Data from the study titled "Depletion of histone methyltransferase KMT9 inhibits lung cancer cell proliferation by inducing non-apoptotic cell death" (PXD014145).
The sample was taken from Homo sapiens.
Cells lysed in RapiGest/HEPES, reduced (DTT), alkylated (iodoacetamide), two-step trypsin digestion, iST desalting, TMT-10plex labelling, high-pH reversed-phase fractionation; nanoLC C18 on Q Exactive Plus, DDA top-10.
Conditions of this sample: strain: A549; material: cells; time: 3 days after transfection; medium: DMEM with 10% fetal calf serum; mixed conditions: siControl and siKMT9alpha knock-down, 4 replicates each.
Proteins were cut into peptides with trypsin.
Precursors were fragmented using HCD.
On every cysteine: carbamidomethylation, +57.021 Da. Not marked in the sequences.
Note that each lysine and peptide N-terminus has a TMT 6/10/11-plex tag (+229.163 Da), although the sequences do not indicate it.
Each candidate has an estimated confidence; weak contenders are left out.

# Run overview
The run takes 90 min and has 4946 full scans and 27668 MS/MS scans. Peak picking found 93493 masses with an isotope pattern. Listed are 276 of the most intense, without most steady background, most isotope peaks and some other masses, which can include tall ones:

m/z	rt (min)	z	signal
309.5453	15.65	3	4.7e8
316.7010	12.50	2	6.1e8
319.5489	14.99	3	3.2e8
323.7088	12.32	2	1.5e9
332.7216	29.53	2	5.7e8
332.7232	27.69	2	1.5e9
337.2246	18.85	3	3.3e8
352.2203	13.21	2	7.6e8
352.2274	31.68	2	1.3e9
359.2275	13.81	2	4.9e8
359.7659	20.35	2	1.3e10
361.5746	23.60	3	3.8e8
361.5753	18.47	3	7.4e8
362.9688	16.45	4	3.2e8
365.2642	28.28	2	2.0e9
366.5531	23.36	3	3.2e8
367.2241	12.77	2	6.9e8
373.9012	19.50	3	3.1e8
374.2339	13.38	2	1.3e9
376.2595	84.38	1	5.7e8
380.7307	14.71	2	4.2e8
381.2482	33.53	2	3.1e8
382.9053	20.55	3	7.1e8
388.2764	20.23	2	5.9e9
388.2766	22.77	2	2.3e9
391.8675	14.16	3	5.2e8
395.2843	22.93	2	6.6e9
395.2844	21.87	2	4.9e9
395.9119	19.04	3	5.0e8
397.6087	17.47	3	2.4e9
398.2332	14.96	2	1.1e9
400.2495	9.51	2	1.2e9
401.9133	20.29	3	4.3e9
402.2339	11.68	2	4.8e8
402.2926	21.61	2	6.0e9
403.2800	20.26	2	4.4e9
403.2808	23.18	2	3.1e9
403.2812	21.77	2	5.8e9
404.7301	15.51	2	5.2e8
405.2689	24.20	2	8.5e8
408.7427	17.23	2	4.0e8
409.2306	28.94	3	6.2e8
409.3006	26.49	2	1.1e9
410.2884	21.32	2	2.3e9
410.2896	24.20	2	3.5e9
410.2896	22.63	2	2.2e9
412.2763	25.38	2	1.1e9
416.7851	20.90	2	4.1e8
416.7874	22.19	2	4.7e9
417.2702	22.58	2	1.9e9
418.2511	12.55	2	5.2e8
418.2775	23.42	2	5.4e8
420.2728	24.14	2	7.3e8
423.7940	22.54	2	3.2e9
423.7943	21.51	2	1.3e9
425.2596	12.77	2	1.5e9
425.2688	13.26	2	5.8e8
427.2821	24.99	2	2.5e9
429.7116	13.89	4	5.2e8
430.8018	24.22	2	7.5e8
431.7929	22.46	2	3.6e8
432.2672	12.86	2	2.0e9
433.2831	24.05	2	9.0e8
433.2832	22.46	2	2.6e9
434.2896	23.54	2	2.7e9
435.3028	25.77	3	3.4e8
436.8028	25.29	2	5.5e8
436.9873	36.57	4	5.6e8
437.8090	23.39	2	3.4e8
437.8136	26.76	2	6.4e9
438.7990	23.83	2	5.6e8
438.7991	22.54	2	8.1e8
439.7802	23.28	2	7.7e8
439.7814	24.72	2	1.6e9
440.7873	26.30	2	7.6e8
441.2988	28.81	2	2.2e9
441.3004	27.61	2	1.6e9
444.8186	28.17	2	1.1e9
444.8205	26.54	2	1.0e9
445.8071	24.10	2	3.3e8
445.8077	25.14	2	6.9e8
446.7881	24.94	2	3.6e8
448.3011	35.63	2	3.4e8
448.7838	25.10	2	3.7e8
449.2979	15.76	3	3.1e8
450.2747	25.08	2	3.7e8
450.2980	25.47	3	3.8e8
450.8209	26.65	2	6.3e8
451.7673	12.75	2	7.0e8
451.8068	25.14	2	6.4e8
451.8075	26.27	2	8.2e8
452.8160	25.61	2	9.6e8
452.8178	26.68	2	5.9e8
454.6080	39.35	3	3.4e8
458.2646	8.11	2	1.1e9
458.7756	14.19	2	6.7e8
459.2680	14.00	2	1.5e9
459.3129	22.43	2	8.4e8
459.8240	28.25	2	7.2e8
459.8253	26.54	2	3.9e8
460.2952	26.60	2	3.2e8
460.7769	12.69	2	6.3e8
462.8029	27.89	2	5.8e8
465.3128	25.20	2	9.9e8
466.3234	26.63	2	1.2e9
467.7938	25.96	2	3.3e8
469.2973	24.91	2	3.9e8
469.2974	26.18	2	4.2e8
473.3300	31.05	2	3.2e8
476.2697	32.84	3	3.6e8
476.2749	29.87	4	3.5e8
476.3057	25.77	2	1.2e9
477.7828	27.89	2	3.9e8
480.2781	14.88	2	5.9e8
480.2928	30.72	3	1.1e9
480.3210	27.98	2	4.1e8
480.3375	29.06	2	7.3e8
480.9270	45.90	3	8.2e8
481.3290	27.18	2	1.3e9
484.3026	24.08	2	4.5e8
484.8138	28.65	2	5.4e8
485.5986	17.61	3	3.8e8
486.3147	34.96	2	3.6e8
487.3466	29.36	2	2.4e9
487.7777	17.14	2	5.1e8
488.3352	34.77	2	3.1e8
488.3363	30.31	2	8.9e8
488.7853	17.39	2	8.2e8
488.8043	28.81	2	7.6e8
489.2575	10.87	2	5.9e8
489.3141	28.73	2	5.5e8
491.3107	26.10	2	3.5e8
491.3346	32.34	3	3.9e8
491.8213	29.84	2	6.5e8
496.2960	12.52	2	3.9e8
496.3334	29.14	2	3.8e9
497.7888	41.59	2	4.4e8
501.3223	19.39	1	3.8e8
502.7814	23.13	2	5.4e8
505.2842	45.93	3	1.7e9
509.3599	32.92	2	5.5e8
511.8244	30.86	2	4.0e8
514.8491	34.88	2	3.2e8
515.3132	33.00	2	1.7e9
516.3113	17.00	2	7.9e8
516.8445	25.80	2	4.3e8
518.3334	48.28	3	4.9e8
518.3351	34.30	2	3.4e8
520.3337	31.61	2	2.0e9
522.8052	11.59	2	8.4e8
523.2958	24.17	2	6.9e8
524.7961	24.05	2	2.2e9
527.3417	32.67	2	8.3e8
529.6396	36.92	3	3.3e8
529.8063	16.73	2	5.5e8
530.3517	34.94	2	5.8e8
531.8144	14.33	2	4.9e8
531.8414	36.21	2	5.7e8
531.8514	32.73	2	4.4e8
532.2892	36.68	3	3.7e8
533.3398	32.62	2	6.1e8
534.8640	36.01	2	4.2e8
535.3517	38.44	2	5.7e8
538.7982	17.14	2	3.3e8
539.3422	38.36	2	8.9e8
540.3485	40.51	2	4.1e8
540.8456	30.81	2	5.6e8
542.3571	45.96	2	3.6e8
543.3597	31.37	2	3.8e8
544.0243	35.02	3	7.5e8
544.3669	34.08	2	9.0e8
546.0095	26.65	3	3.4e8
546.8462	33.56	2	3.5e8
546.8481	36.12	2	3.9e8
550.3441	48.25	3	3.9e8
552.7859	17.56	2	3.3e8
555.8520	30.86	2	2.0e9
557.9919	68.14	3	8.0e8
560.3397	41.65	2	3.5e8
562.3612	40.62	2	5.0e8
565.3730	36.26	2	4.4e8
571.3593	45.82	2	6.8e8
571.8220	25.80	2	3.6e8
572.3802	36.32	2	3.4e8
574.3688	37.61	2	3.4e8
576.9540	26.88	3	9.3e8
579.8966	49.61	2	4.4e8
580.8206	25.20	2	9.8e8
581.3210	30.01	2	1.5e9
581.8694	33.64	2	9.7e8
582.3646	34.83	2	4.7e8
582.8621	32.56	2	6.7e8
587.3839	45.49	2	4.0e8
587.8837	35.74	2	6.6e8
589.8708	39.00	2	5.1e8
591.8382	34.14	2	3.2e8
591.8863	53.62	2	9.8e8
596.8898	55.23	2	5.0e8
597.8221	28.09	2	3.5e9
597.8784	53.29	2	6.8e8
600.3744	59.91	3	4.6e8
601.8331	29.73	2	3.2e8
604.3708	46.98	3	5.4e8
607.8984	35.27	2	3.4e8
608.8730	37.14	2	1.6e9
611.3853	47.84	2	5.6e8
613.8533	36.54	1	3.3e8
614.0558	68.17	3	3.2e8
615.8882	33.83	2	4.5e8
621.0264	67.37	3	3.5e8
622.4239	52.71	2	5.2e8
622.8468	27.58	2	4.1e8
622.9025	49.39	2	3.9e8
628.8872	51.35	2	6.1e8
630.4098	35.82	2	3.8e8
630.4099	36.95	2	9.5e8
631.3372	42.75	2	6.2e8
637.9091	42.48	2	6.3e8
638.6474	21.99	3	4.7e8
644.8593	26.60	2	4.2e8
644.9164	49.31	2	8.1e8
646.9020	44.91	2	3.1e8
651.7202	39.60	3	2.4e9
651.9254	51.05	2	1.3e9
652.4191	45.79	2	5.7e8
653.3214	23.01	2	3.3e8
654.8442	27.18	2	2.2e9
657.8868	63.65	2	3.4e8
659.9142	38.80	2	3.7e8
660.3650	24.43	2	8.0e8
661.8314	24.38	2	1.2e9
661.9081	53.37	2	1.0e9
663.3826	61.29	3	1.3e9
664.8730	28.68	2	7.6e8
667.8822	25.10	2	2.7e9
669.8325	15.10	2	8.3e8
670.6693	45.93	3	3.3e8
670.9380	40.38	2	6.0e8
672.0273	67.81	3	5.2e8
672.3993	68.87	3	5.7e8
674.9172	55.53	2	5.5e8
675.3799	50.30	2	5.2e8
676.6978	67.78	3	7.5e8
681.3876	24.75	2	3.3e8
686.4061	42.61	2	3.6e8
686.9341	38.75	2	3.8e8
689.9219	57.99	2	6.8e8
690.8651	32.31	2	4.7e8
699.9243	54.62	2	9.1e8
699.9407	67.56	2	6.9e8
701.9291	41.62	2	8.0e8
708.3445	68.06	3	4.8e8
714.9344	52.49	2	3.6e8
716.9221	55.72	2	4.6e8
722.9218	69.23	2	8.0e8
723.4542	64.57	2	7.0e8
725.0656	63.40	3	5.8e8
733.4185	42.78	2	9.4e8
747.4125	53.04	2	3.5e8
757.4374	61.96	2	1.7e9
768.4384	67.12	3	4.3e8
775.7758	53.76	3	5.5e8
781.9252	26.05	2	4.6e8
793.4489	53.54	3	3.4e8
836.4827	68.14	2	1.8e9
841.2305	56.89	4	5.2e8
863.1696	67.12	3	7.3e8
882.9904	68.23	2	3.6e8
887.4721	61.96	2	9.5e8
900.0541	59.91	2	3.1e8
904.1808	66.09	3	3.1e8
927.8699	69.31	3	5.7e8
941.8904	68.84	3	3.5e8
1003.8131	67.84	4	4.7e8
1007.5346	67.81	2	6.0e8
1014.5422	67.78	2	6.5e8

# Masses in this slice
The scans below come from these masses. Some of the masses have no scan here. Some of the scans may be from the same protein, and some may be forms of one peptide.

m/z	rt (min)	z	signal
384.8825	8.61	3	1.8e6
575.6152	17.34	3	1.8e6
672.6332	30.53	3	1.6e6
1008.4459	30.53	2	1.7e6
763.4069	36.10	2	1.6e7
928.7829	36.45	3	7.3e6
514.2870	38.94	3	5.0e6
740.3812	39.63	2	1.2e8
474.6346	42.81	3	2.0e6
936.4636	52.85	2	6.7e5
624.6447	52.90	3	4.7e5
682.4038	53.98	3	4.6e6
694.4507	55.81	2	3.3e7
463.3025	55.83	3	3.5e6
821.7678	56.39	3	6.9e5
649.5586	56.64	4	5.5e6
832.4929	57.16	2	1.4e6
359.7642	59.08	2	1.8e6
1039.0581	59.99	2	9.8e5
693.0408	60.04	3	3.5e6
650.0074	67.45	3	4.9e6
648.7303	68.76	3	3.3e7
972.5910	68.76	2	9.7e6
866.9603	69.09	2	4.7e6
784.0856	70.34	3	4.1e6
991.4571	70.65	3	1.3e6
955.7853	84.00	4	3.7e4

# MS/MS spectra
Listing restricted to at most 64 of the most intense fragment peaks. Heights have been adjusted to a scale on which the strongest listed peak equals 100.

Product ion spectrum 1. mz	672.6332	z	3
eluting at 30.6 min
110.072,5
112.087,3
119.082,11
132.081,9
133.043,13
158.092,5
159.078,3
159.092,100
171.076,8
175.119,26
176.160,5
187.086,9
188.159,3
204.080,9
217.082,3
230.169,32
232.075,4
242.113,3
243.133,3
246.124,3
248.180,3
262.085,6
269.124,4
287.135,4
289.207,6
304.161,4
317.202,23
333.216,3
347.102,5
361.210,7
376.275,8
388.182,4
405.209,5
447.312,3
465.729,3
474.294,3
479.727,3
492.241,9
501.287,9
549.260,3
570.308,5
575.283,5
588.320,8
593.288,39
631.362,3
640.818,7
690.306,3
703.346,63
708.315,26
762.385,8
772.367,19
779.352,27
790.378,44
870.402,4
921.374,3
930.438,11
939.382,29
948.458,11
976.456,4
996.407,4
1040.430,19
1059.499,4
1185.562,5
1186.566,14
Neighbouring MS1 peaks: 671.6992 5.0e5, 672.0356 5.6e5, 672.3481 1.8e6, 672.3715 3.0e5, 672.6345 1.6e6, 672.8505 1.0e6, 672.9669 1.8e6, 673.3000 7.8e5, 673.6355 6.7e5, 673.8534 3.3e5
Proposed peptides:
1) SPSSDSWTCADTSTER | 99%
Protein: ADP-ribosylation factor GTPase-activating protein 1 (ARFGAP1, Q8N6T3)
Peaks accounted for: 112.087: immonium R-NH3 | 133.043: immonium C(cam) | 158.092: y1-NH3 | 159.092: immonium W | 175.119: y1 | 204.080: CA-CO internal | 217.082: DT internal | 230.169: tag ion | 232.075: CA internal | 262.085: TC internal | 287.135: y2-NH3 | 289.207: a1 | 304.161: y2 | 317.202: b1 | 347.102: CAD internal | 388.182: y3-NH3 | 405.209: y3 | 492.241: y4 | 501.287: b3 | 570.308: b4-H2O | 575.283: y5-H2O | 588.320: b4 | 593.288: y5 | 690.306: y6-H2O | 703.346: b5 | 708.315: y6 | 762.385: a6 | 772.367: b6-H2O | 779.352: y7 | 790.378: b6 | 921.374: y8-H2O | 939.382: y8 | 948.458: a7 | 976.456: b7 | 1040.430: y9 | 1059.499: b8-H2O

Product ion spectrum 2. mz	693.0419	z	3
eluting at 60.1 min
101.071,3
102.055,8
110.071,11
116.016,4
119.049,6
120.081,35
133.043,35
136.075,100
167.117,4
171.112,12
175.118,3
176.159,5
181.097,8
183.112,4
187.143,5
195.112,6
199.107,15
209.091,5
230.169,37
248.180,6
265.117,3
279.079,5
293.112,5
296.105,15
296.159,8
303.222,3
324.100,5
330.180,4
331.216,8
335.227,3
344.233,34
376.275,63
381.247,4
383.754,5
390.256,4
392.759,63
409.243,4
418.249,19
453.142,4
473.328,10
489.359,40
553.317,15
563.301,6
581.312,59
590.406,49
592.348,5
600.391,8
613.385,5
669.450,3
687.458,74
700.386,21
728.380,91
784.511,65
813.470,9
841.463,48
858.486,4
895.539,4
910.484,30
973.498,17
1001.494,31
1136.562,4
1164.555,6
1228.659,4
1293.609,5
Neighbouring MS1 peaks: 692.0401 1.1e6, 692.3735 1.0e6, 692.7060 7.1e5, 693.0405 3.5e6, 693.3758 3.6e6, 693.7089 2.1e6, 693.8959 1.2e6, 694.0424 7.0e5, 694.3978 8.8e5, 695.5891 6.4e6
Proposed peptides:
1) TSYFLCYEPPTIK | 99%
Protein: Glucose 1,6-bisphosphate synthase (PGM2L1, Q6PCE3)
Peaks accounted for: 102.055: immonium E | 120.081: immonium F | 133.043: immonium C(cam) | 136.075: immonium Y | 167.117: PP-CO internal | 171.112: PT-CO internal | 181.097: PT-H2O internal | 195.112: PP internal | 199.107: PT internal | 230.169: tag ion | 265.117: YE-CO internal | 293.112: YE internal | 296.105: CY-CO internal | 296.159: PPT internal | 303.222: a1 | 324.100: CY internal | 331.216: b1 | 335.227: y4-H2O++ | 344.233: y4++ | 376.275: y1 | 383.754: y5-H2O++ | 390.256: a2 | 392.759: y5++ | 409.243: PPTI internal | 418.249: b2 | 453.142: CYE internal | 489.359: y2 | 553.317: a3 | 563.301: b3-H2O | 581.312: b3 | 590.406: y3 | 669.450: y4-H2O | 687.458: y4 | 700.386: a4 | 728.380: b4 | 784.511: y5 | 813.470: a5 | 841.463: b5 | 895.539: y6-H2O | 973.498: a6 | 1001.494: b6 | 1136.562: a7 | 1164.555: b7 | 1293.609: b8

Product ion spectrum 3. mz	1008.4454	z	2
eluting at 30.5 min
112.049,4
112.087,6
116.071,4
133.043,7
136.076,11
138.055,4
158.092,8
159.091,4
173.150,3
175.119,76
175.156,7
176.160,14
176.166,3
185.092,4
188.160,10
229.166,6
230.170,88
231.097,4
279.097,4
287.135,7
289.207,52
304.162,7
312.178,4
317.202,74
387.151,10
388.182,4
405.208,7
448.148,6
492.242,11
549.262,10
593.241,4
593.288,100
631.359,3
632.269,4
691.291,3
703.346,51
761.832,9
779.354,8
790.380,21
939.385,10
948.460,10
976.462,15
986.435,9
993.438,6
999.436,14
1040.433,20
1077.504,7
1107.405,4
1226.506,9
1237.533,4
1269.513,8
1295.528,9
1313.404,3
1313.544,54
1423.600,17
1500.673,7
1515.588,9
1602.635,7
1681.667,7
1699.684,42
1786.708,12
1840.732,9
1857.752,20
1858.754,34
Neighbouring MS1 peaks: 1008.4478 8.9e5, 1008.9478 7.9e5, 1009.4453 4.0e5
Same neutral mass as scan 1, in a different charge state and at about the same time. Shared peaks include that scan's y1, y2, y3, y4, y5, y7, y8 and y9.
Proposed peptides:
1) SPSSDSWTCADTSTER | 99%
Protein: ADP-ribosylation factor GTPase-activating protein 1 (ARFGAP1, Q8N6T3)
Peaks accounted for: 112.087: immonium R-NH3 | 133.043: immonium C(cam) | 158.092: y1-NH3 | 159.091: immonium W | 175.119: y1 | 185.092: PS internal | 230.170: tag ion | 231.097: TE internal | 287.135: y2-NH3 | 289.207: a1 | 304.162: y2 | 317.202: b1 | 387.151: PSSD internal | 388.182: y3-NH3 | 405.208: y3 | 448.148: TCAD internal | 492.242: y4 | 593.288: y5 | 691.291: y6-NH3 | 703.346: b5 | 779.354: y7 | 790.380: b6 | 939.385: y8 | 948.460: a7 | 976.462: b7 | 999.436: p-H2O++ | 1040.433: y9 | 1077.504: b8 | 1226.506: y10 | 1237.533: b9 | 1295.528: y11-H2O | 1313.544: y11 | 1423.600: b11 | 1515.588: y13 | 1602.635: y14 | 1681.667: y15-H2O | 1699.684: y15

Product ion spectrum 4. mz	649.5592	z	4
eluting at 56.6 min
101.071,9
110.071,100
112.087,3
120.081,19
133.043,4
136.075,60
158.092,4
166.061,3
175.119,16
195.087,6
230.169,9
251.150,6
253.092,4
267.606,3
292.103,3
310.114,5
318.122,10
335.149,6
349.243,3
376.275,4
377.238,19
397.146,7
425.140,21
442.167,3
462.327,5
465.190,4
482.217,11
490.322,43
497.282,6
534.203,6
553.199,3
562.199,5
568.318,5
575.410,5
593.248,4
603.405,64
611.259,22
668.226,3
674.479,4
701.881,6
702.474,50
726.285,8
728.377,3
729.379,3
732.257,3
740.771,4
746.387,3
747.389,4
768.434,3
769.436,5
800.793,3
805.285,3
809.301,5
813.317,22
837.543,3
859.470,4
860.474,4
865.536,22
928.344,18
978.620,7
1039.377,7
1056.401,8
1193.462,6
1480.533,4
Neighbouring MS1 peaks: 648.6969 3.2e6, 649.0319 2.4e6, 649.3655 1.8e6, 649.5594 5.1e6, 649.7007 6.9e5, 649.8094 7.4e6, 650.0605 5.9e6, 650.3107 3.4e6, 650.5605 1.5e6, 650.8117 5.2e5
Proposed peptides:
1) FLLVYLHGDDHQDSDEFCR | 99%
Protein: FAS-associated factor 2 (FAF2, Q96CS3)
Peaks accounted for: 101.071: immonium Q | 110.071: immonium H | 112.087: immonium R-NH3 | 120.081: immonium F | 133.043: immonium C(cam) | 136.075: immonium Y | 158.092: y1-NH3 | 175.119: y1 | 195.087: HG internal | 230.169: tag ion | 251.150: LH internal | 253.092: DH internal | 310.114: HGD internal | 318.122: y2-NH3 | 335.149: y2 | 349.243: a1 | 377.238: b1 | 425.140: HGDD internal | 462.327: a2 | 465.190: y3-NH3 | 482.217: y3 | 490.322: b2 | 575.410: a3 | 593.248: y4-H2O | 603.405: b3 | 611.259: y4 | 674.479: a4 | 701.881: b10++ | 702.474: b4 | 726.285: y5 | 732.257: y12-NH3++ | 740.771: y12++ | 800.793: y13-NH3++ | 809.301: y13++ | 813.317: y6 | 837.543: a5 | 865.536: b5 | 928.344: y7 | 978.620: b6 | 1039.377: y8-NH3 | 1056.401: y8 | 1193.462: y9 | 1480.533: y12
Likely also present: SSGPTSLFAVTVAPPGAR, charge 3, m/z 648.70; its peaks: 497.282: y5 | 568.318: y6 | 746.387: b6 | 768.434: y8 | 859.470: b7

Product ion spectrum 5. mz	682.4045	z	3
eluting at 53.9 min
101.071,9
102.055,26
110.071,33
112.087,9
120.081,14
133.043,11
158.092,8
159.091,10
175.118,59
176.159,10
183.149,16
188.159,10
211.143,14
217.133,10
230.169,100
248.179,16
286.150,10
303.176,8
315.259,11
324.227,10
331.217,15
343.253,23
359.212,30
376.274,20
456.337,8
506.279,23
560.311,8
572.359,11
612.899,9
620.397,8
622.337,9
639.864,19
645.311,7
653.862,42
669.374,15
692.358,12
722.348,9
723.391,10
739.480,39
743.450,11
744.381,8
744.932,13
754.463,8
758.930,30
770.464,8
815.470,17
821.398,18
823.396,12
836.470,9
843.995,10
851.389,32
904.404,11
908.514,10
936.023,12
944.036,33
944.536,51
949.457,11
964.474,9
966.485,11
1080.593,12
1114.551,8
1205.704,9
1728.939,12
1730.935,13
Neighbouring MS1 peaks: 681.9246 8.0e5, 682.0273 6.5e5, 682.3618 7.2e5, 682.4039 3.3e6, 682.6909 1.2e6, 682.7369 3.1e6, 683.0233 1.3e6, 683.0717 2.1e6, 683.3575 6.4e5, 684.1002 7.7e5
Proposed peptides:
1) EFWEQKPLLIQR | 99%
Protein: Ribosomal oxygenase 2 (RIOX2, Q8IUF8)
Peaks accounted for: 101.071: immonium Q | 102.055: immonium E | 112.087: immonium R-NH3 | 120.081: immonium F | 158.092: y1-NH3 | 159.091: immonium W | 175.118: y1 | 230.169: tag ion | 286.150: y2-NH3 | 303.176: y2 | 324.227: PLL internal | 331.217: a1 | 359.212: b1 | 506.279: b2 | 612.899: y8++ | 653.862: b6++ | 692.358: b3 | 739.480: y6 | 758.930: b8++ | 770.464: y10++ | 815.470: b9++ | 821.398: b4 | 843.995: y11++ | 949.457: b5
Likely also present: QLTLSCPLCVNPVCR, charge 3, m/z 682.69; its peaks: 572.359: b3 | 645.311: y5 | 744.381: y6 | 904.404: y7 | 1114.551: y9

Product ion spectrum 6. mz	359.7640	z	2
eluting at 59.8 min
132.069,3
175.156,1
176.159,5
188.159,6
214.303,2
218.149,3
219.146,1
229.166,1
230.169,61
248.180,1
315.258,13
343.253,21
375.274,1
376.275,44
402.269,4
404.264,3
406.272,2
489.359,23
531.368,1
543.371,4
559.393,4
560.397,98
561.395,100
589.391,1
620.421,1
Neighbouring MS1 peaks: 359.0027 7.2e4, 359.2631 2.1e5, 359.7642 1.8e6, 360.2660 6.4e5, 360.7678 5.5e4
Proposed peptides: not identified

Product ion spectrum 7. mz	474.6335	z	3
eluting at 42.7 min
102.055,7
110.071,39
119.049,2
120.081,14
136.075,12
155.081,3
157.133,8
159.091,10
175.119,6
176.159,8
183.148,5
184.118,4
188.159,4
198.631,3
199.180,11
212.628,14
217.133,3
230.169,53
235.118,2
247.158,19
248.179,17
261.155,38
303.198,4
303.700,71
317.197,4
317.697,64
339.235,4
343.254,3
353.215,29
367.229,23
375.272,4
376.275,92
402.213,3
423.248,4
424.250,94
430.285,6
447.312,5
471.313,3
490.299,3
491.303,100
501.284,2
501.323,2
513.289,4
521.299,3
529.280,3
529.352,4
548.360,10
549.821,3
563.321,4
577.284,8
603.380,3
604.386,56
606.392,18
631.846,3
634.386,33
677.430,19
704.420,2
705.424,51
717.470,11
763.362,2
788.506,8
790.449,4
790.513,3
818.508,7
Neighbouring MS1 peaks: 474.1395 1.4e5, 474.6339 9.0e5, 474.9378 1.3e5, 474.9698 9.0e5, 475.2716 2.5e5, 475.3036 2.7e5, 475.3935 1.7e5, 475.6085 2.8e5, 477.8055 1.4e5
Proposed peptides:
1) HGPLALIDK | 99%
Protein: Glutamine--fructose-6-phosphate aminotransferase [isomerizing] 2 (GFPT2, O94808)
Peaks accounted for: 110.071: immonium H | 155.081: GP internal | 184.118: b1++ | 212.628: b2++ | 230.169: tag ion | 261.155: b3++ | 317.697: b4++ | 339.235: a1 | 353.215: b5++ | 367.229: b1 | 376.275: y1 | 424.250: b2 | 491.303: y2 | 521.299: b3 | 604.386: y3 | 606.392: a4 | 634.386: b4 | 677.430: a5 | 705.424: b5 | 717.470: y4 | 788.506: y5 | 790.513: a6 | 818.508: b6

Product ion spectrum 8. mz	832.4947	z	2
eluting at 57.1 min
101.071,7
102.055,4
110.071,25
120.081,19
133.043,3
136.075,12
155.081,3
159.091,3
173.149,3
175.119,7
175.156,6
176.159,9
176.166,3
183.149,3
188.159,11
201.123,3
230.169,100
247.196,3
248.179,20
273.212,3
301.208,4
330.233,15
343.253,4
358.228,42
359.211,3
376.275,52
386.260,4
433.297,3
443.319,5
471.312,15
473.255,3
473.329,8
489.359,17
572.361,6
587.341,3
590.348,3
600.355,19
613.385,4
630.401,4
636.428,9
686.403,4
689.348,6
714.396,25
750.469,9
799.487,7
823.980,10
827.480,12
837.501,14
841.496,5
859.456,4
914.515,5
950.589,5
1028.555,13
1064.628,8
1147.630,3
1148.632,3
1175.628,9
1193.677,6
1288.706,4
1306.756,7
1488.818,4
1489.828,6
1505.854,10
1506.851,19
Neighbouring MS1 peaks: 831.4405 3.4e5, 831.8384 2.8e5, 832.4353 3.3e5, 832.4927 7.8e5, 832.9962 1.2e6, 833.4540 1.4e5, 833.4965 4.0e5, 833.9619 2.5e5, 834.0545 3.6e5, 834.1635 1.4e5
Proposed peptides:
1) QLENLSNFIK | 99%
Protein: Calponin-2 (CNN2, Q99439)
Peaks accounted for: 101.071: immonium Q | 102.055: immonium E | 120.081: immonium F | 201.123: LS internal | 230.169: tag ion | 330.233: a1 | 358.228: b1 | 376.275: y1 | 443.319: a2 | 471.312: b2 | 489.359: y2 | 572.361: a3 | 600.355: b3 | 636.428: y3 | 686.403: a4 | 714.396: b4 | 750.469: y4 | 799.487: a5 | 823.980: p-NH3++ | 827.480: b5 | 837.501: y5 | 914.515: b6 | 950.589: y6 | 1028.555: b7 | 1064.628: y7 | 1147.630: a8 | 1148.632: a8 isotope | 1175.628: b8 | 1193.677: y8 | 1288.706: b9 | 1306.756: y9

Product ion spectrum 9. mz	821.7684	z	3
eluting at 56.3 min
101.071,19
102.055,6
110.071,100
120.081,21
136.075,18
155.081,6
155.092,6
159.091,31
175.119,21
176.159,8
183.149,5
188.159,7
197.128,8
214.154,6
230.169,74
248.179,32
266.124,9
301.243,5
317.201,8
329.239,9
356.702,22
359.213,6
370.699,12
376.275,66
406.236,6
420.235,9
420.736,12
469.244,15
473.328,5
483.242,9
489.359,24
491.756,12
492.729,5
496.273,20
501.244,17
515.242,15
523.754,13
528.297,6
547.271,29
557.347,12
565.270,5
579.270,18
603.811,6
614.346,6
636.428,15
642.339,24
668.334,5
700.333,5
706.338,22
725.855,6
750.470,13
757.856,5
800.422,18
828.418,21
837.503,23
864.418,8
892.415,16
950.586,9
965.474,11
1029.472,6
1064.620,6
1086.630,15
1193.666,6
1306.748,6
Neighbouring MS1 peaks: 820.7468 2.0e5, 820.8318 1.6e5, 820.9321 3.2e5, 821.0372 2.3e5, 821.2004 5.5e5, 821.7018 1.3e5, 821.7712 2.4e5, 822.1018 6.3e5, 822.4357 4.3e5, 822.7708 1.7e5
Compared with scan 8, this peptide measures about 799.31 Da heavier. Recurring here: scan 8's y2, y3, y4, y5, y6, y7, y8 and y9.
Proposed peptides:
1) SM(+15.99)QNWHQLENLSNFIK | 99%
Protein: Calponin-2 (CNN2, Q99439)
Peaks accounted for: 101.071: immonium Q | 102.055: immonium E | 110.071: immonium H | 120.081: immonium F | 159.091: immonium W | 230.169: tag ion | 266.124: HQ internal | 317.201: b1 | 376.275: y1 | 489.359: y2 | 515.242: b6++ | 528.297: b3-CH4SO | 579.270: b7++ | 636.428: y3 | 642.339: b4-CH4SO | 700.333: b9++ | 706.338: b4 | 750.470: y4 | 828.418: b5-CH4SO | 837.503: y5 | 864.418: a5 | 892.415: b5 | 950.586: y6 | 965.474: b6-CH4SO | 1029.472: b6 | 1064.620: y7 | 1193.666: y8 | 1306.748: y9

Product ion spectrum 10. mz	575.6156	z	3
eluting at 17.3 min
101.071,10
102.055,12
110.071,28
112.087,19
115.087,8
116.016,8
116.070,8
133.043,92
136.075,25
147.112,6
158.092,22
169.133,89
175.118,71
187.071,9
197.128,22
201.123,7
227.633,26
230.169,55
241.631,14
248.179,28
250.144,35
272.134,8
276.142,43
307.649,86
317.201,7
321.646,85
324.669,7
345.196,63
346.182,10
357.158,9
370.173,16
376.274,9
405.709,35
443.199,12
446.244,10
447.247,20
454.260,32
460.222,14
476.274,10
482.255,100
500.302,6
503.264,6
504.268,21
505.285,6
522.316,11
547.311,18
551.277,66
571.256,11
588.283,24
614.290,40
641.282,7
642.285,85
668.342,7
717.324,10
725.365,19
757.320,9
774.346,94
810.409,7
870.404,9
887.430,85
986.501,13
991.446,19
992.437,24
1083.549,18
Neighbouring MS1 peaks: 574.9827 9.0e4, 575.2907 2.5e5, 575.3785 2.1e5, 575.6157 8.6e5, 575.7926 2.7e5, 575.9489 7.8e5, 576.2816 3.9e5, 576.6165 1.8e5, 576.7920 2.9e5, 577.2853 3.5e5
Proposed peptides:
1) DHCPVLGEQNGNR | 99%
Protein: E3 ubiquitin-protein ligase MIB1 (MIB1, Q86YT6)
Peaks accounted for: 101.071: immonium Q | 102.055: immonium E | 110.071: immonium H | 112.087: immonium R-NH3 | 133.043: immonium C(cam) | 158.092: y1-NH3 | 169.133: PV-CO internal | 175.118: y1 | 187.071: GE internal | 197.128: PV internal | 230.169: tag ion | 241.631: b2++ | 272.134: y2-NH3 | 317.201: a1 | 321.646: b3++ | 345.196: b1 | 346.182: y3 | 357.158: CPV internal | 370.173: b4++ | 443.199: y4-NH3 | 454.260: a2 | 460.222: y4 | 482.255: b2 | 571.256: y5-NH3 | 588.283: y5 | 614.290: a3 | 642.285: b3 | 717.324: y6 | 757.320: y7-NH3 | 774.346: y7 | 870.404: y8-NH3 | 887.430: y8 | 986.501: y9 | 1083.549: y10

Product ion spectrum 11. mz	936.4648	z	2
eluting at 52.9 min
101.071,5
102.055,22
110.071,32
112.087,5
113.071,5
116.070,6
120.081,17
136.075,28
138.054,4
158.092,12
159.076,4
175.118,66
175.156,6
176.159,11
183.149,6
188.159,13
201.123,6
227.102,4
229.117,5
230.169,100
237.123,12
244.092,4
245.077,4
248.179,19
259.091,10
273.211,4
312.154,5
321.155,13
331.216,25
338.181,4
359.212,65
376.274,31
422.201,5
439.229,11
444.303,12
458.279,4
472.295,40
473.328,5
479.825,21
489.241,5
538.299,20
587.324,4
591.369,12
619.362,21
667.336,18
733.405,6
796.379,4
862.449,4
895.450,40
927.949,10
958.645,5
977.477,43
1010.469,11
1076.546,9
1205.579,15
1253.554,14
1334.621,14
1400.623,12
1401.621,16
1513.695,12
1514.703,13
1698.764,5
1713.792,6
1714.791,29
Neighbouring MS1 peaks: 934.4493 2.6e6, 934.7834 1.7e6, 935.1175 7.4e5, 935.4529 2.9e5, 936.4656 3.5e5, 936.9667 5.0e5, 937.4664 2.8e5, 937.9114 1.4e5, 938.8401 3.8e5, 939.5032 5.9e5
Proposed peptides:
1) ELFNEDVEEVTYR | 99%
Protein: Nuclear prelamin A recognition factor (NARF, Q9UHQ1)
Peaks accounted for: 102.055: immonium E | 112.087: immonium R-NH3 | 120.081: immonium F | 136.075: immonium Y | 158.092: y1-NH3 | 175.118: y1 | 201.123: VT internal | 229.117: VE internal | 230.169: tag ion | 244.092: NE internal | 245.077: ED internal | 259.091: EE internal | 321.155: y2-NH3 | 331.216: a1 | 338.181: y2 | 359.212: b1 | 422.201: y3-NH3 | 439.229: y3 | 444.303: a2 | 472.295: b2 | 538.299: y4 | 591.369: a3 | 619.362: b3 | 667.336: y5 | 733.405: b4 | 796.379: y6 | 862.449: b5 | 895.450: y7 | 927.949: p-NH3++ | 977.477: b6 | 1010.469: y8 | 1076.546: b7 | 1205.579: b8 | 1253.554: y10 | 1334.621: b9 | 1400.623: y11 | 1401.621: y11 isotope | 1513.695: y12 | 1514.703: y12 isotope

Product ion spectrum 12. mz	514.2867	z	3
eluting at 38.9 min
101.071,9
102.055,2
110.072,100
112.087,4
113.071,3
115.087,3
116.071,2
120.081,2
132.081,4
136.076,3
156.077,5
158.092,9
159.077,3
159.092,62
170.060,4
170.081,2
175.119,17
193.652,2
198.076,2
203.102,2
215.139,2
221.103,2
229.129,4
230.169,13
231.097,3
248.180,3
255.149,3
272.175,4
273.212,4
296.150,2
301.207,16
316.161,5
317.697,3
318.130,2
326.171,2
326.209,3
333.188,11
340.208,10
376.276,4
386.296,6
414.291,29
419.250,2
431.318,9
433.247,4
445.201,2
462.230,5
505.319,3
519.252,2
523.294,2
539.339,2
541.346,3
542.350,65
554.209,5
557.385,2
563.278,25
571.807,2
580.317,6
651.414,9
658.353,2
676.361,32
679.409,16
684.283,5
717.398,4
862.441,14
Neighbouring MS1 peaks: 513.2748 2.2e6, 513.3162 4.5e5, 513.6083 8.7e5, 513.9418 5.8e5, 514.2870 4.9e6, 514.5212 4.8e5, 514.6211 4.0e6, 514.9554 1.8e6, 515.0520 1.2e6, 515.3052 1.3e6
Proposed peptides:
1) AIQHWLTESAR | 99%
Protein: DNA-directed RNA polymerase, mitochondrial (POLRMT, O00411)
Peaks accounted for: 101.071: immonium Q | 102.055: immonium E | 110.072: immonium H | 112.087: immonium R-NH3 | 158.092: y1-NH3 | 159.077: SA internal | 159.092: immonium W | 175.119: y1 | 203.102: TE-CO internal | 215.139: LT internal | 229.129: y2-NH3 | 230.169: tag ion | 231.097: TE internal | 273.212: a1 | 301.207: b1 | 316.161: y3-NH3 | 318.130: TES internal | 333.188: y3 | 340.208: b4++ | 386.296: a2 | 414.291: b2 | 433.247: b5++ | 445.201: y4-NH3 | 462.230: y4 | 542.350: b3 | 563.278: y5 | 651.414: a4 | 658.353: y6-H2O | 676.361: y6 | 679.409: b4 | 862.441: y7

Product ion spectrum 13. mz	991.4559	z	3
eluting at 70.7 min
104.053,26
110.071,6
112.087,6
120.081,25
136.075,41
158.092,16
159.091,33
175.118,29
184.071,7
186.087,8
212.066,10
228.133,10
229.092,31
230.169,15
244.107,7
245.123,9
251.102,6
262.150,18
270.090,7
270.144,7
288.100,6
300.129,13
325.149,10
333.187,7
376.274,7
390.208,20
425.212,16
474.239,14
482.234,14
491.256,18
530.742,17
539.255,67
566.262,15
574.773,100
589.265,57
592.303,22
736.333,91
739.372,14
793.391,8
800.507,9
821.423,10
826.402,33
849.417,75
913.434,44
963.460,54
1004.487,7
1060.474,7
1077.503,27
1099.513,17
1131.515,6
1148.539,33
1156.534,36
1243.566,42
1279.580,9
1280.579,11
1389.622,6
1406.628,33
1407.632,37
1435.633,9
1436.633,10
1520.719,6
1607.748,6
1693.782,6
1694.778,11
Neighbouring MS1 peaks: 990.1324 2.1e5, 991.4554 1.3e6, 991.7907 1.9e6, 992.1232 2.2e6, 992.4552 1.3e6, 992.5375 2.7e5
Proposed peptides:
1) EDDFLNNAMSSLYSGWSSFTTGASR | 99%
Protein: ADP-ribosylation factor GTPase-activating protein 1 (ARFGAP1, Q8N6T3)
Peaks accounted for: 104.053: immonium M | 112.087: immonium R-NH3 | 120.081: immonium F | 136.075: immonium Y | 158.092: y1-NH3 | 159.091: immonium W | 175.118: y1 | 186.087: NA internal | 228.133: LN internal | 229.092: NN internal | 230.169: tag ion | 244.107: GW internal | 245.123: y2-NH3 | 251.102: YS internal | 262.150: y2 | 300.129: NNA internal | 333.187: y3 | 390.208: y4 | 474.239: b2 | 491.256: y5 | 589.265: b3 | 592.303: y6 | 736.333: b4 | 739.372: y7 | 821.423: a5 | 826.402: y8 | 849.417: b5 | 913.434: y9 | 963.460: b6 | 1060.474: b7-NH3 | 1077.503: b7 | 1099.513: y10 | 1131.515: b8-NH3 | 1148.539: b8 | 1156.534: y11 | 1243.566: y12 | 1279.580: b9 | 1280.579: b9 isotope | 1406.628: y13 | 1407.632: y13 isotope | 1435.633: b11-H2O | 1436.633: b11-H2O isotope | 1693.782: y16 | 1694.778: y16 isotope

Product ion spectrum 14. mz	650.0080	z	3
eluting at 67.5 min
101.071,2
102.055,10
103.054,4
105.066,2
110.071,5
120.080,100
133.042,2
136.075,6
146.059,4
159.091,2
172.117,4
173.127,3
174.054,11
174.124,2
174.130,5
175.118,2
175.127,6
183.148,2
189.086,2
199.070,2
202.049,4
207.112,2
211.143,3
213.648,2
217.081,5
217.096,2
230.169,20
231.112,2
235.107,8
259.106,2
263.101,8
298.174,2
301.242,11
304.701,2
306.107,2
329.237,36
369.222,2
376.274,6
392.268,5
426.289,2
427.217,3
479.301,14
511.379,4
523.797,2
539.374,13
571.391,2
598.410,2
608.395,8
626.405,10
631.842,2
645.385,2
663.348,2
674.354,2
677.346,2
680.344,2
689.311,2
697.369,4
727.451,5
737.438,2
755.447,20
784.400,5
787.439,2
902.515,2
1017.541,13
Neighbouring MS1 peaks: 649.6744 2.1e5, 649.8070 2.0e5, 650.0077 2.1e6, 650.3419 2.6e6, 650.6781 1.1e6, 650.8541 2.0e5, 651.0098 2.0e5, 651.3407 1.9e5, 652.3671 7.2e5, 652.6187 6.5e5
Proposed peptides: unknown

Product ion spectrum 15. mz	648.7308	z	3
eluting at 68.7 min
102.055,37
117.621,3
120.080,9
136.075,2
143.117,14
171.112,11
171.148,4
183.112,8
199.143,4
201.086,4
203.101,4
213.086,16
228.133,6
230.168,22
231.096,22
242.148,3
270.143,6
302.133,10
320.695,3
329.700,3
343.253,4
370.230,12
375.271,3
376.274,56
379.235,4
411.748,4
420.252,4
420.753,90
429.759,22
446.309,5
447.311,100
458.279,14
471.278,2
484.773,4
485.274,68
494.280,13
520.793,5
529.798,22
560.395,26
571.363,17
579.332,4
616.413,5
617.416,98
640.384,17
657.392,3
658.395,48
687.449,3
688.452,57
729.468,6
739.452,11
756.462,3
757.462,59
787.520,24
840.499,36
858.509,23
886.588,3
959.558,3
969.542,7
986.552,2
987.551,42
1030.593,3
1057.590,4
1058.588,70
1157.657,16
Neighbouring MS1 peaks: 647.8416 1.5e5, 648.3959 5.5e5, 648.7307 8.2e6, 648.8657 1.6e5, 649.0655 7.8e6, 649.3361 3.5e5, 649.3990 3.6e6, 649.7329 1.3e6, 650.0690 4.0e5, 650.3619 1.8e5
Proposed peptides:
1) LDLSVTEAVVAGIAK | 99%
Protein: Trifunctional purine biosynthetic protein adenosine-3 (GART, P22102)
Peaks accounted for: 102.055: immonium E | 143.117: AV-CO internal | 171.112: AV internal | 171.148: VV-CO internal | 199.143: VV internal | 201.086: EA internal | 203.101: TE-CO internal | 213.086: TE-H2O internal | 228.133: VAG internal | 230.168: tag ion | 231.096: TE internal | 242.148: AGI internal | 302.133: TEA internal | 343.253: b1 | 376.274: y1 | 447.311: y2 | 458.279: b2 | 560.395: y3 | 571.363: b3 | 617.416: y4 | 640.384: b4-H2O | 658.395: b4 | 688.452: y5 | 729.468: a5 | 739.452: b5-H2O | 757.462: b5 | 787.520: y6 | 840.499: b6-H2O | 858.509: b6 | 886.588: y7 | 959.558: a7 | 969.542: b7-H2O | 987.551: b7 | 1030.593: a8 | 1058.588: b8 | 1157.657: b9

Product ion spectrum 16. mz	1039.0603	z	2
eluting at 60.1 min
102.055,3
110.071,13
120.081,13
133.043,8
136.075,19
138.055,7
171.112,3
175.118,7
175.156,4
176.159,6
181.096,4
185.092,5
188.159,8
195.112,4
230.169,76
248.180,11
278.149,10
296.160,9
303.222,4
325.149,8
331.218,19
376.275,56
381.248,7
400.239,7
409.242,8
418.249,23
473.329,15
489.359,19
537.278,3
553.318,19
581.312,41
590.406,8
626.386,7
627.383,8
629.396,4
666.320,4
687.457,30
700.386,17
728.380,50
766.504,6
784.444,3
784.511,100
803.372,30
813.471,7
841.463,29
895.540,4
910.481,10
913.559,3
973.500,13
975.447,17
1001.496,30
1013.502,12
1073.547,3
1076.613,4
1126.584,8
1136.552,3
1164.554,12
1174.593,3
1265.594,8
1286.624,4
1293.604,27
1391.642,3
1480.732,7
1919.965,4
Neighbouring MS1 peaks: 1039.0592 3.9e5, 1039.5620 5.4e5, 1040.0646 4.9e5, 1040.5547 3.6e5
The same neutral mass as scan 2, at another charge and at about the same time. Shared peaks include scan 2's b6, b7, b8, y1, y2, y3, y4 and y5.
Proposed peptides:
1) TSYFLCYEPPTIK | 99%
Protein: Glucose 1,6-bisphosphate synthase (PGM2L1, Q6PCE3)
Peaks accounted for: 102.055: immonium E | 120.081: immonium F | 133.043: immonium C(cam) | 136.075: immonium Y | 195.112: PP internal | 230.169: tag ion | 278.149: PPT-H2O internal | 296.160: PPT internal | 303.222: a1 | 331.218: b1 | 376.275: y1 | 400.239: b2-H2O | 409.242: PPTI internal | 418.249: b2 | 489.359: y2 | 553.318: a3 | 581.312: b3 | 590.406: y3 | 687.457: y4 | 700.386: a4 | 728.380: b4 | 766.504: y5-H2O | 784.511: y5 | 813.471: a5 | 841.463: b5 | 895.540: y6-H2O | 913.559: y6 | 973.500: a6 | 1001.496: b6 | 1076.613: y7 | 1164.554: b7 | 1293.604: b8

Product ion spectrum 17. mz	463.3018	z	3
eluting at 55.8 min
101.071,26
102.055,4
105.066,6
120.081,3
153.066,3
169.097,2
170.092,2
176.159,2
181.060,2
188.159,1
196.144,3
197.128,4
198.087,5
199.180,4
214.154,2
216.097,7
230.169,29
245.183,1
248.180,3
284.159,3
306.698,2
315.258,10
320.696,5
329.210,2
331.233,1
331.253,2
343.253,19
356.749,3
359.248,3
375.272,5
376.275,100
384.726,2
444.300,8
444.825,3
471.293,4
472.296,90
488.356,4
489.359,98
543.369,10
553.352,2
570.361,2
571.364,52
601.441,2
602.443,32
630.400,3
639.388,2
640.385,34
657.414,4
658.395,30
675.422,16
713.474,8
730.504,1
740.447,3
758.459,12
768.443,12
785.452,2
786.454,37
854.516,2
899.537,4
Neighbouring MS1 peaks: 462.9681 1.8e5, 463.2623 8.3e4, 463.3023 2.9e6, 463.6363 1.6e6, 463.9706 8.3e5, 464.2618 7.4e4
Proposed peptides:
1) IEVSQLLK | 50%
2) LEVSQILK | 50%
These differ only by I and L, which have the same mass.
Protein: Leukocyte surface antigen CD47 (CD47, Q08722) (or a close relative)
Peaks accounted for, assuming the first: 101.071: immonium Q | 102.055: immonium E | 198.087: SQ-H2O internal | 216.097: SQ internal | 230.169: tag ion | 245.183: y2++ | 315.258: a1 | 343.253: b1 | 359.248: y1-NH3 | 376.275: y1 | 444.300: a2 | 472.296: b2 | 489.359: y2 | 543.369: a3 | 553.352: b3-H2O | 571.364: b3 | 602.443: y3 | 630.400: a4 | 640.385: b4-H2O | 658.395: b4 | 713.474: y4-NH3 | 730.504: y4 | 758.459: a5 | 768.443: b5-H2O | 786.454: b5 | 899.537: b6

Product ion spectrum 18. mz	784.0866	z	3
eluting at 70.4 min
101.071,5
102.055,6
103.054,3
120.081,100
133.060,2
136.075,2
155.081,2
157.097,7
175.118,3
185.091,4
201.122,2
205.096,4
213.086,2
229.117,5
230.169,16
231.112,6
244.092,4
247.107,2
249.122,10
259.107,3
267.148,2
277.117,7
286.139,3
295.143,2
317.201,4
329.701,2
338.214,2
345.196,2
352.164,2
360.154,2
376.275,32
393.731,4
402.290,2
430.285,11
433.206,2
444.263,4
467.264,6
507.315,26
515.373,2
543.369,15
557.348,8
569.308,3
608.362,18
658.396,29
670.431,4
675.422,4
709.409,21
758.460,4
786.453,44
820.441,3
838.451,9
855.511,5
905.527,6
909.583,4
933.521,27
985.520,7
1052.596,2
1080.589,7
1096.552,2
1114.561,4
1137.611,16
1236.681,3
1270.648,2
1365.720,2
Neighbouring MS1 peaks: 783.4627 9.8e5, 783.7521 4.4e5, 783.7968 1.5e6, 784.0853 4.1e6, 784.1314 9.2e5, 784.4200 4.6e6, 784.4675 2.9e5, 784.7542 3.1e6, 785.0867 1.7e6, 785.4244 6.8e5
Proposed peptides:
1) SLIDQFFGVEFETTMK | 99%
Protein: Ubiquitin carboxyl-terminal hydrolase 14 (USP14, P54578)
Peaks accounted for: 101.071: immonium Q | 102.055: immonium E | 120.081: immonium F | 157.097: GV internal | 201.122: ID-CO internal | 205.096: FG internal | 229.117: ID internal | 230.169: tag ion | 244.092: DQ internal | 249.122: EF-CO internal | 259.107: EF-H2O internal | 267.148: FF-CO internal | 277.117: EF internal | 286.139: GVE internal | 295.143: FF internal | 317.201: b1 | 352.164: FFG internal | 376.275: y1 | 402.290: a2 | 430.285: b2 | 433.206: FGVE internal | 507.315: y2 | 515.373: a3 | 543.369: b3 | 608.362: y3 | 658.396: b4 | 709.409: y4 | 758.460: a5 | 786.453: b5 | 820.441: y5-H2O | 838.451: y5 | 905.527: a6 | 933.521: b6 | 985.520: y6 | 1052.596: a7 | 1080.589: b7 | 1096.552: y7-H2O | 1114.561: y7 | 1137.611: b8 | 1236.681: b9 | 1270.648: y9 | 1365.720: b10

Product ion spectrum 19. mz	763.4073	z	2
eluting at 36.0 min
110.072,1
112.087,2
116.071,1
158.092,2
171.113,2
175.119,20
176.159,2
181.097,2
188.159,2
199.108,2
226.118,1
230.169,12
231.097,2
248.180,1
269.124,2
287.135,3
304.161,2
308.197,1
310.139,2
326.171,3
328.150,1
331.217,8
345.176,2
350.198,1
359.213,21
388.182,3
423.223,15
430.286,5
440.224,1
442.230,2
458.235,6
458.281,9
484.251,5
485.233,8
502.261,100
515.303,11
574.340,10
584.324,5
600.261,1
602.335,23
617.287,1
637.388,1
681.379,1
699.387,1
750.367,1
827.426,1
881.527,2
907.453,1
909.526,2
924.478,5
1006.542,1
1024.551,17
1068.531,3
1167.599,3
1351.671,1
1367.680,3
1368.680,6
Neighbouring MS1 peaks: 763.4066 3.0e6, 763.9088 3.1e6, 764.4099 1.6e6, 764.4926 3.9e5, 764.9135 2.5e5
Proposed peptides:
1) EVGSPPLDPTER | 99%
Protein: KIF-binding protein (KIFBP, Q96EK5)
Peaks accounted for: 112.087: immonium R-NH3 | 158.092: y1-NH3 | 171.113: PT-CO internal | 175.119: y1 | 181.097: PT-H2O internal | 199.108: PT internal | 230.169: tag ion | 231.097: TE internal | 287.135: y2-NH3 | 304.161: y2 | 308.197: PPL internal | 310.139: PTE-H2O internal | 326.171: PLD internal | 328.150: PTE internal | 331.217: a1 | 359.213: b1 | 388.182: y3-NH3 | 423.223: PPLD internal | 430.286: a2 | 458.281: b2 | 484.251: y4-H2O | 485.233: y4-NH3 | 502.261: y4 | 515.303: b3 | 574.340: a4 | 584.324: b4-H2O | 600.261: y5-NH3 | 602.335: b4 | 617.287: y5 | 681.379: b5-H2O | 699.387: b5 | 827.426: y7 | 881.527: a7 | 907.453: y8-NH3 | 909.526: b7 | 924.478: y8 | 1006.542: b8-H2O | 1024.551: b8 | 1068.531: y10 | 1167.599: y11

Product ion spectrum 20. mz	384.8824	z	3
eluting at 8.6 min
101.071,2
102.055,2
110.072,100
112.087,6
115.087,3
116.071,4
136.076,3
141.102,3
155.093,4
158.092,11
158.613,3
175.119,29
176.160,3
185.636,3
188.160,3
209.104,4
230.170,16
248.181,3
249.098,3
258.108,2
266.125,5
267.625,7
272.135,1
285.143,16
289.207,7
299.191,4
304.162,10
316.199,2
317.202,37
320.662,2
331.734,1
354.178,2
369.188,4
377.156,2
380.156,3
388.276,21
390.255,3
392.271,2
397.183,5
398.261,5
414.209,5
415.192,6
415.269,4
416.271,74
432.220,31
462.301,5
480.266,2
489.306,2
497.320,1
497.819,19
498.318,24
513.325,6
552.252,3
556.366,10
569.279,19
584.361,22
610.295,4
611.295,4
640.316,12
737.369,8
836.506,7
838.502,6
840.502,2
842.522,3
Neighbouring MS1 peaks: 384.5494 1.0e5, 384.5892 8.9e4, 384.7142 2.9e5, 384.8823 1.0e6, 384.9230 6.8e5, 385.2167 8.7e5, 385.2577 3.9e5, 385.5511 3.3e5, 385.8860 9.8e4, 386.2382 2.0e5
Proposed peptides: no reliable match

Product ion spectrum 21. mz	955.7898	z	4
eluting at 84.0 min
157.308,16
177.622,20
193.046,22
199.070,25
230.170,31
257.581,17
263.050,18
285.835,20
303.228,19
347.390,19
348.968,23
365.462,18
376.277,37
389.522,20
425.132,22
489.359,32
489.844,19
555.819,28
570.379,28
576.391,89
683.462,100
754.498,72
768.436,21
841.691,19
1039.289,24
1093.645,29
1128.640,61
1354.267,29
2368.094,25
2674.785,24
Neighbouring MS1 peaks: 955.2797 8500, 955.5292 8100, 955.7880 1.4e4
Proposed peptides: no reliable match

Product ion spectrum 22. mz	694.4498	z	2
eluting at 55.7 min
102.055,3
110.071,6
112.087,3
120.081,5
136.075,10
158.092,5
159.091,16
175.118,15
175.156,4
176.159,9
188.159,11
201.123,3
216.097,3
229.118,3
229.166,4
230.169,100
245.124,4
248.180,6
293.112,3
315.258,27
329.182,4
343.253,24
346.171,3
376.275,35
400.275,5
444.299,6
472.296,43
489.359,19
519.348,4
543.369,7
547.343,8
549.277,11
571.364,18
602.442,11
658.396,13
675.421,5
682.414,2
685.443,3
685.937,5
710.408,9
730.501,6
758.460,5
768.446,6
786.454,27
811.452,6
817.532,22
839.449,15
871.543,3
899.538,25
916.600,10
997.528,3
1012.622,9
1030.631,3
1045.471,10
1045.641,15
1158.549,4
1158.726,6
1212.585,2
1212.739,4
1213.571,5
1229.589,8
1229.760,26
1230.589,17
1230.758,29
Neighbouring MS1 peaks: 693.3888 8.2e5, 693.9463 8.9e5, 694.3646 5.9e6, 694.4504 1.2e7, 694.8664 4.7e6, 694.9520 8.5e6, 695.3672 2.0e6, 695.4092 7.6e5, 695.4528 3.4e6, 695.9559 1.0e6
Proposed peptides:
1) IEVSQLLK | 50%
2) LEVSQILK | 50%
These differ only by I and L, which have the same mass.
Protein: Leukocyte surface antigen CD47 (CD47, Q08722) (or a close relative)
Peaks accounted for, assuming the first: 102.055: immonium E | 201.123: EV-CO internal | 216.097: SQ internal | 229.118: EV internal | 230.169: tag ion | 315.258: a1 | 329.182: SQL internal | 343.253: b1 | 376.275: y1 | 444.299: a2 | 472.296: b2 | 489.359: y2 | 543.369: a3 | 571.364: b3 | 602.442: y3 | 658.396: b4 | 685.443: p-H2O++ | 685.937: p-NH3++ | 730.501: y4 | 758.460: a5 | 768.446: b5-H2O | 786.454: b5 | 817.532: y5 | 871.543: a6 | 899.538: b6 | 916.600: y6 | 1012.622: b7 | 1045.641: y7

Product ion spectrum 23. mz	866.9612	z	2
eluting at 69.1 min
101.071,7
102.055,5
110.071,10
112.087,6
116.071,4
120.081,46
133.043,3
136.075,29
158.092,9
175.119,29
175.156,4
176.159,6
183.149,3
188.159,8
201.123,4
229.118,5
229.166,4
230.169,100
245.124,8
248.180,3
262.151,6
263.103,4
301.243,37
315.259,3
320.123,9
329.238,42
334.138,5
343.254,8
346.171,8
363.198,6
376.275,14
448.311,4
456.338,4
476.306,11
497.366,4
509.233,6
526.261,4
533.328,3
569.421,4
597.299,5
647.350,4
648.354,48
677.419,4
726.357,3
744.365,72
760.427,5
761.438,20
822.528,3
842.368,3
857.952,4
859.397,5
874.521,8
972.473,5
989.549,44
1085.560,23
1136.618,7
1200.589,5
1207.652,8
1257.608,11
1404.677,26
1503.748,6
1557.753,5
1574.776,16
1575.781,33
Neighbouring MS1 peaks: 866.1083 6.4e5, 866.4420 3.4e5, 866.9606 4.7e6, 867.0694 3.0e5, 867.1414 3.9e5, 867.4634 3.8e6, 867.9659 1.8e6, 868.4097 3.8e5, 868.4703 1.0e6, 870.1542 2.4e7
Proposed peptides:
1) VFGDILDFAYTSR | 99%
Protein: POZ-, AT hook-, and zinc finger-containing protein 1 (PATZ1, Q9HBE1)
Peaks accounted for: 112.087: immonium R-NH3 | 120.081: immonium F | 136.075: immonium Y | 158.092: y1-NH3 | 175.119: y1 | 201.123: DI-CO internal | 229.118: DI internal | 230.169: tag ion | 245.124: y2-NH3 | 262.151: y2 | 263.103: DF internal | 301.243: a1 | 320.123: FGD internal | 329.238: b1 | 334.138: DFA internal | 346.171: y3-NH3 | 363.198: y3 | 448.311: a2 | 476.306: b2 | 509.233: y4-NH3 | 526.261: y4 | 533.328: b3 | 597.299: y5 | 648.354: b4 | 726.357: y6-H2O | 744.365: y6 | 761.438: b5 | 842.368: y7-NH3 | 857.952: p-H2O++ | 859.397: y7 | 874.521: b6 | 972.473: y8 | 989.549: b7 | 1085.560: y9 | 1136.618: b8 | 1200.589: y10 | 1207.652: b9 | 1257.608: y11 | 1404.677: y12

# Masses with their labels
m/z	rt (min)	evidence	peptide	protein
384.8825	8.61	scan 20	no label	-
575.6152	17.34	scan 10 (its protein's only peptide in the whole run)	DHCPVLGEQNGNR	MIB1 (rests on one peptide)
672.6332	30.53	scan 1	SPSSDSWTCADTSTER	ARFGAP1
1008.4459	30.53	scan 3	SPSSDSWTCADTSTER	ARFGAP1
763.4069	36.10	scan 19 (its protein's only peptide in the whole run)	EVGSPPLDPTER	KIFBP (rests on one peptide)
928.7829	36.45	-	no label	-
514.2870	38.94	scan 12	AIQHWLTESAR	POLRMT
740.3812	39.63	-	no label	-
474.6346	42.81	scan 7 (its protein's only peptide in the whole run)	HGPLALIDK	GFPT2 (rests on one peptide)
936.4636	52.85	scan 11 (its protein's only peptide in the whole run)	ELFNEDVEEVTYR	NARF (rests on one peptide)
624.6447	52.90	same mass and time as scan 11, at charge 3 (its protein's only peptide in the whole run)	ELFNEDVEEVTYR	NARF (rests on one peptide)
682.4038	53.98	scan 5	EFWEQKPLLIQR	RIOX2
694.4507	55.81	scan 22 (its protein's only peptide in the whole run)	IEVSQLLK (I or L uncertain)	CD47 (or a close relative) (rests on one peptide)
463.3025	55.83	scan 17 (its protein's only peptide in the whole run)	IEVSQLLK (I or L uncertain)	CD47 (or a close relative) (rests on one peptide)
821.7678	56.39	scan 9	SM(+15.99)QNWHQLENLSNFIK	CNN2
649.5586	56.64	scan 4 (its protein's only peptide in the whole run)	FLLVYLHGDDHQDSDEFCR	FAF2 (rests on one peptide)
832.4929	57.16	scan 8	QLENLSNFIK	CNN2
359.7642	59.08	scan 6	no label	-
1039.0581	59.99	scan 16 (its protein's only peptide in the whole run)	TSYFLCYEPPTIK	PGM2L1 (rests on one peptide)
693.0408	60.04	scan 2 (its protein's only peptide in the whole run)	TSYFLCYEPPTIK	PGM2L1 (rests on one peptide)
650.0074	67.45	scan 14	no label	-
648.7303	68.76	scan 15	LDLSVTEAVVAGIAK	GART
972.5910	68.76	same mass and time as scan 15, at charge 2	LDLSVTEAVVAGIAK	GART
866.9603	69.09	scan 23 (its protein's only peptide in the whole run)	VFGDILDFAYTSR	PATZ1 (rests on one peptide)
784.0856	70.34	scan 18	SLIDQFFGVEFETTMK	USP14
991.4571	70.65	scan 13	EDDFLNNAMSSLYSGWSSFTTGASR	ARFGAP1
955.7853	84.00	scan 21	no label	-

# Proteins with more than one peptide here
- Scans 1, 3 and 13: 2 peptides of ADP-ribosylation factor GTPase-activating protein 1 (ARFGAP1, Q8N6T3). These scans cover residues 196-220 and 343-358 of its 406 residues.
- Scans 8 and 9: 2 peptides of Calponin-2 (CNN2, Q99439). These scans cover residues 78-93 of its 309 residues.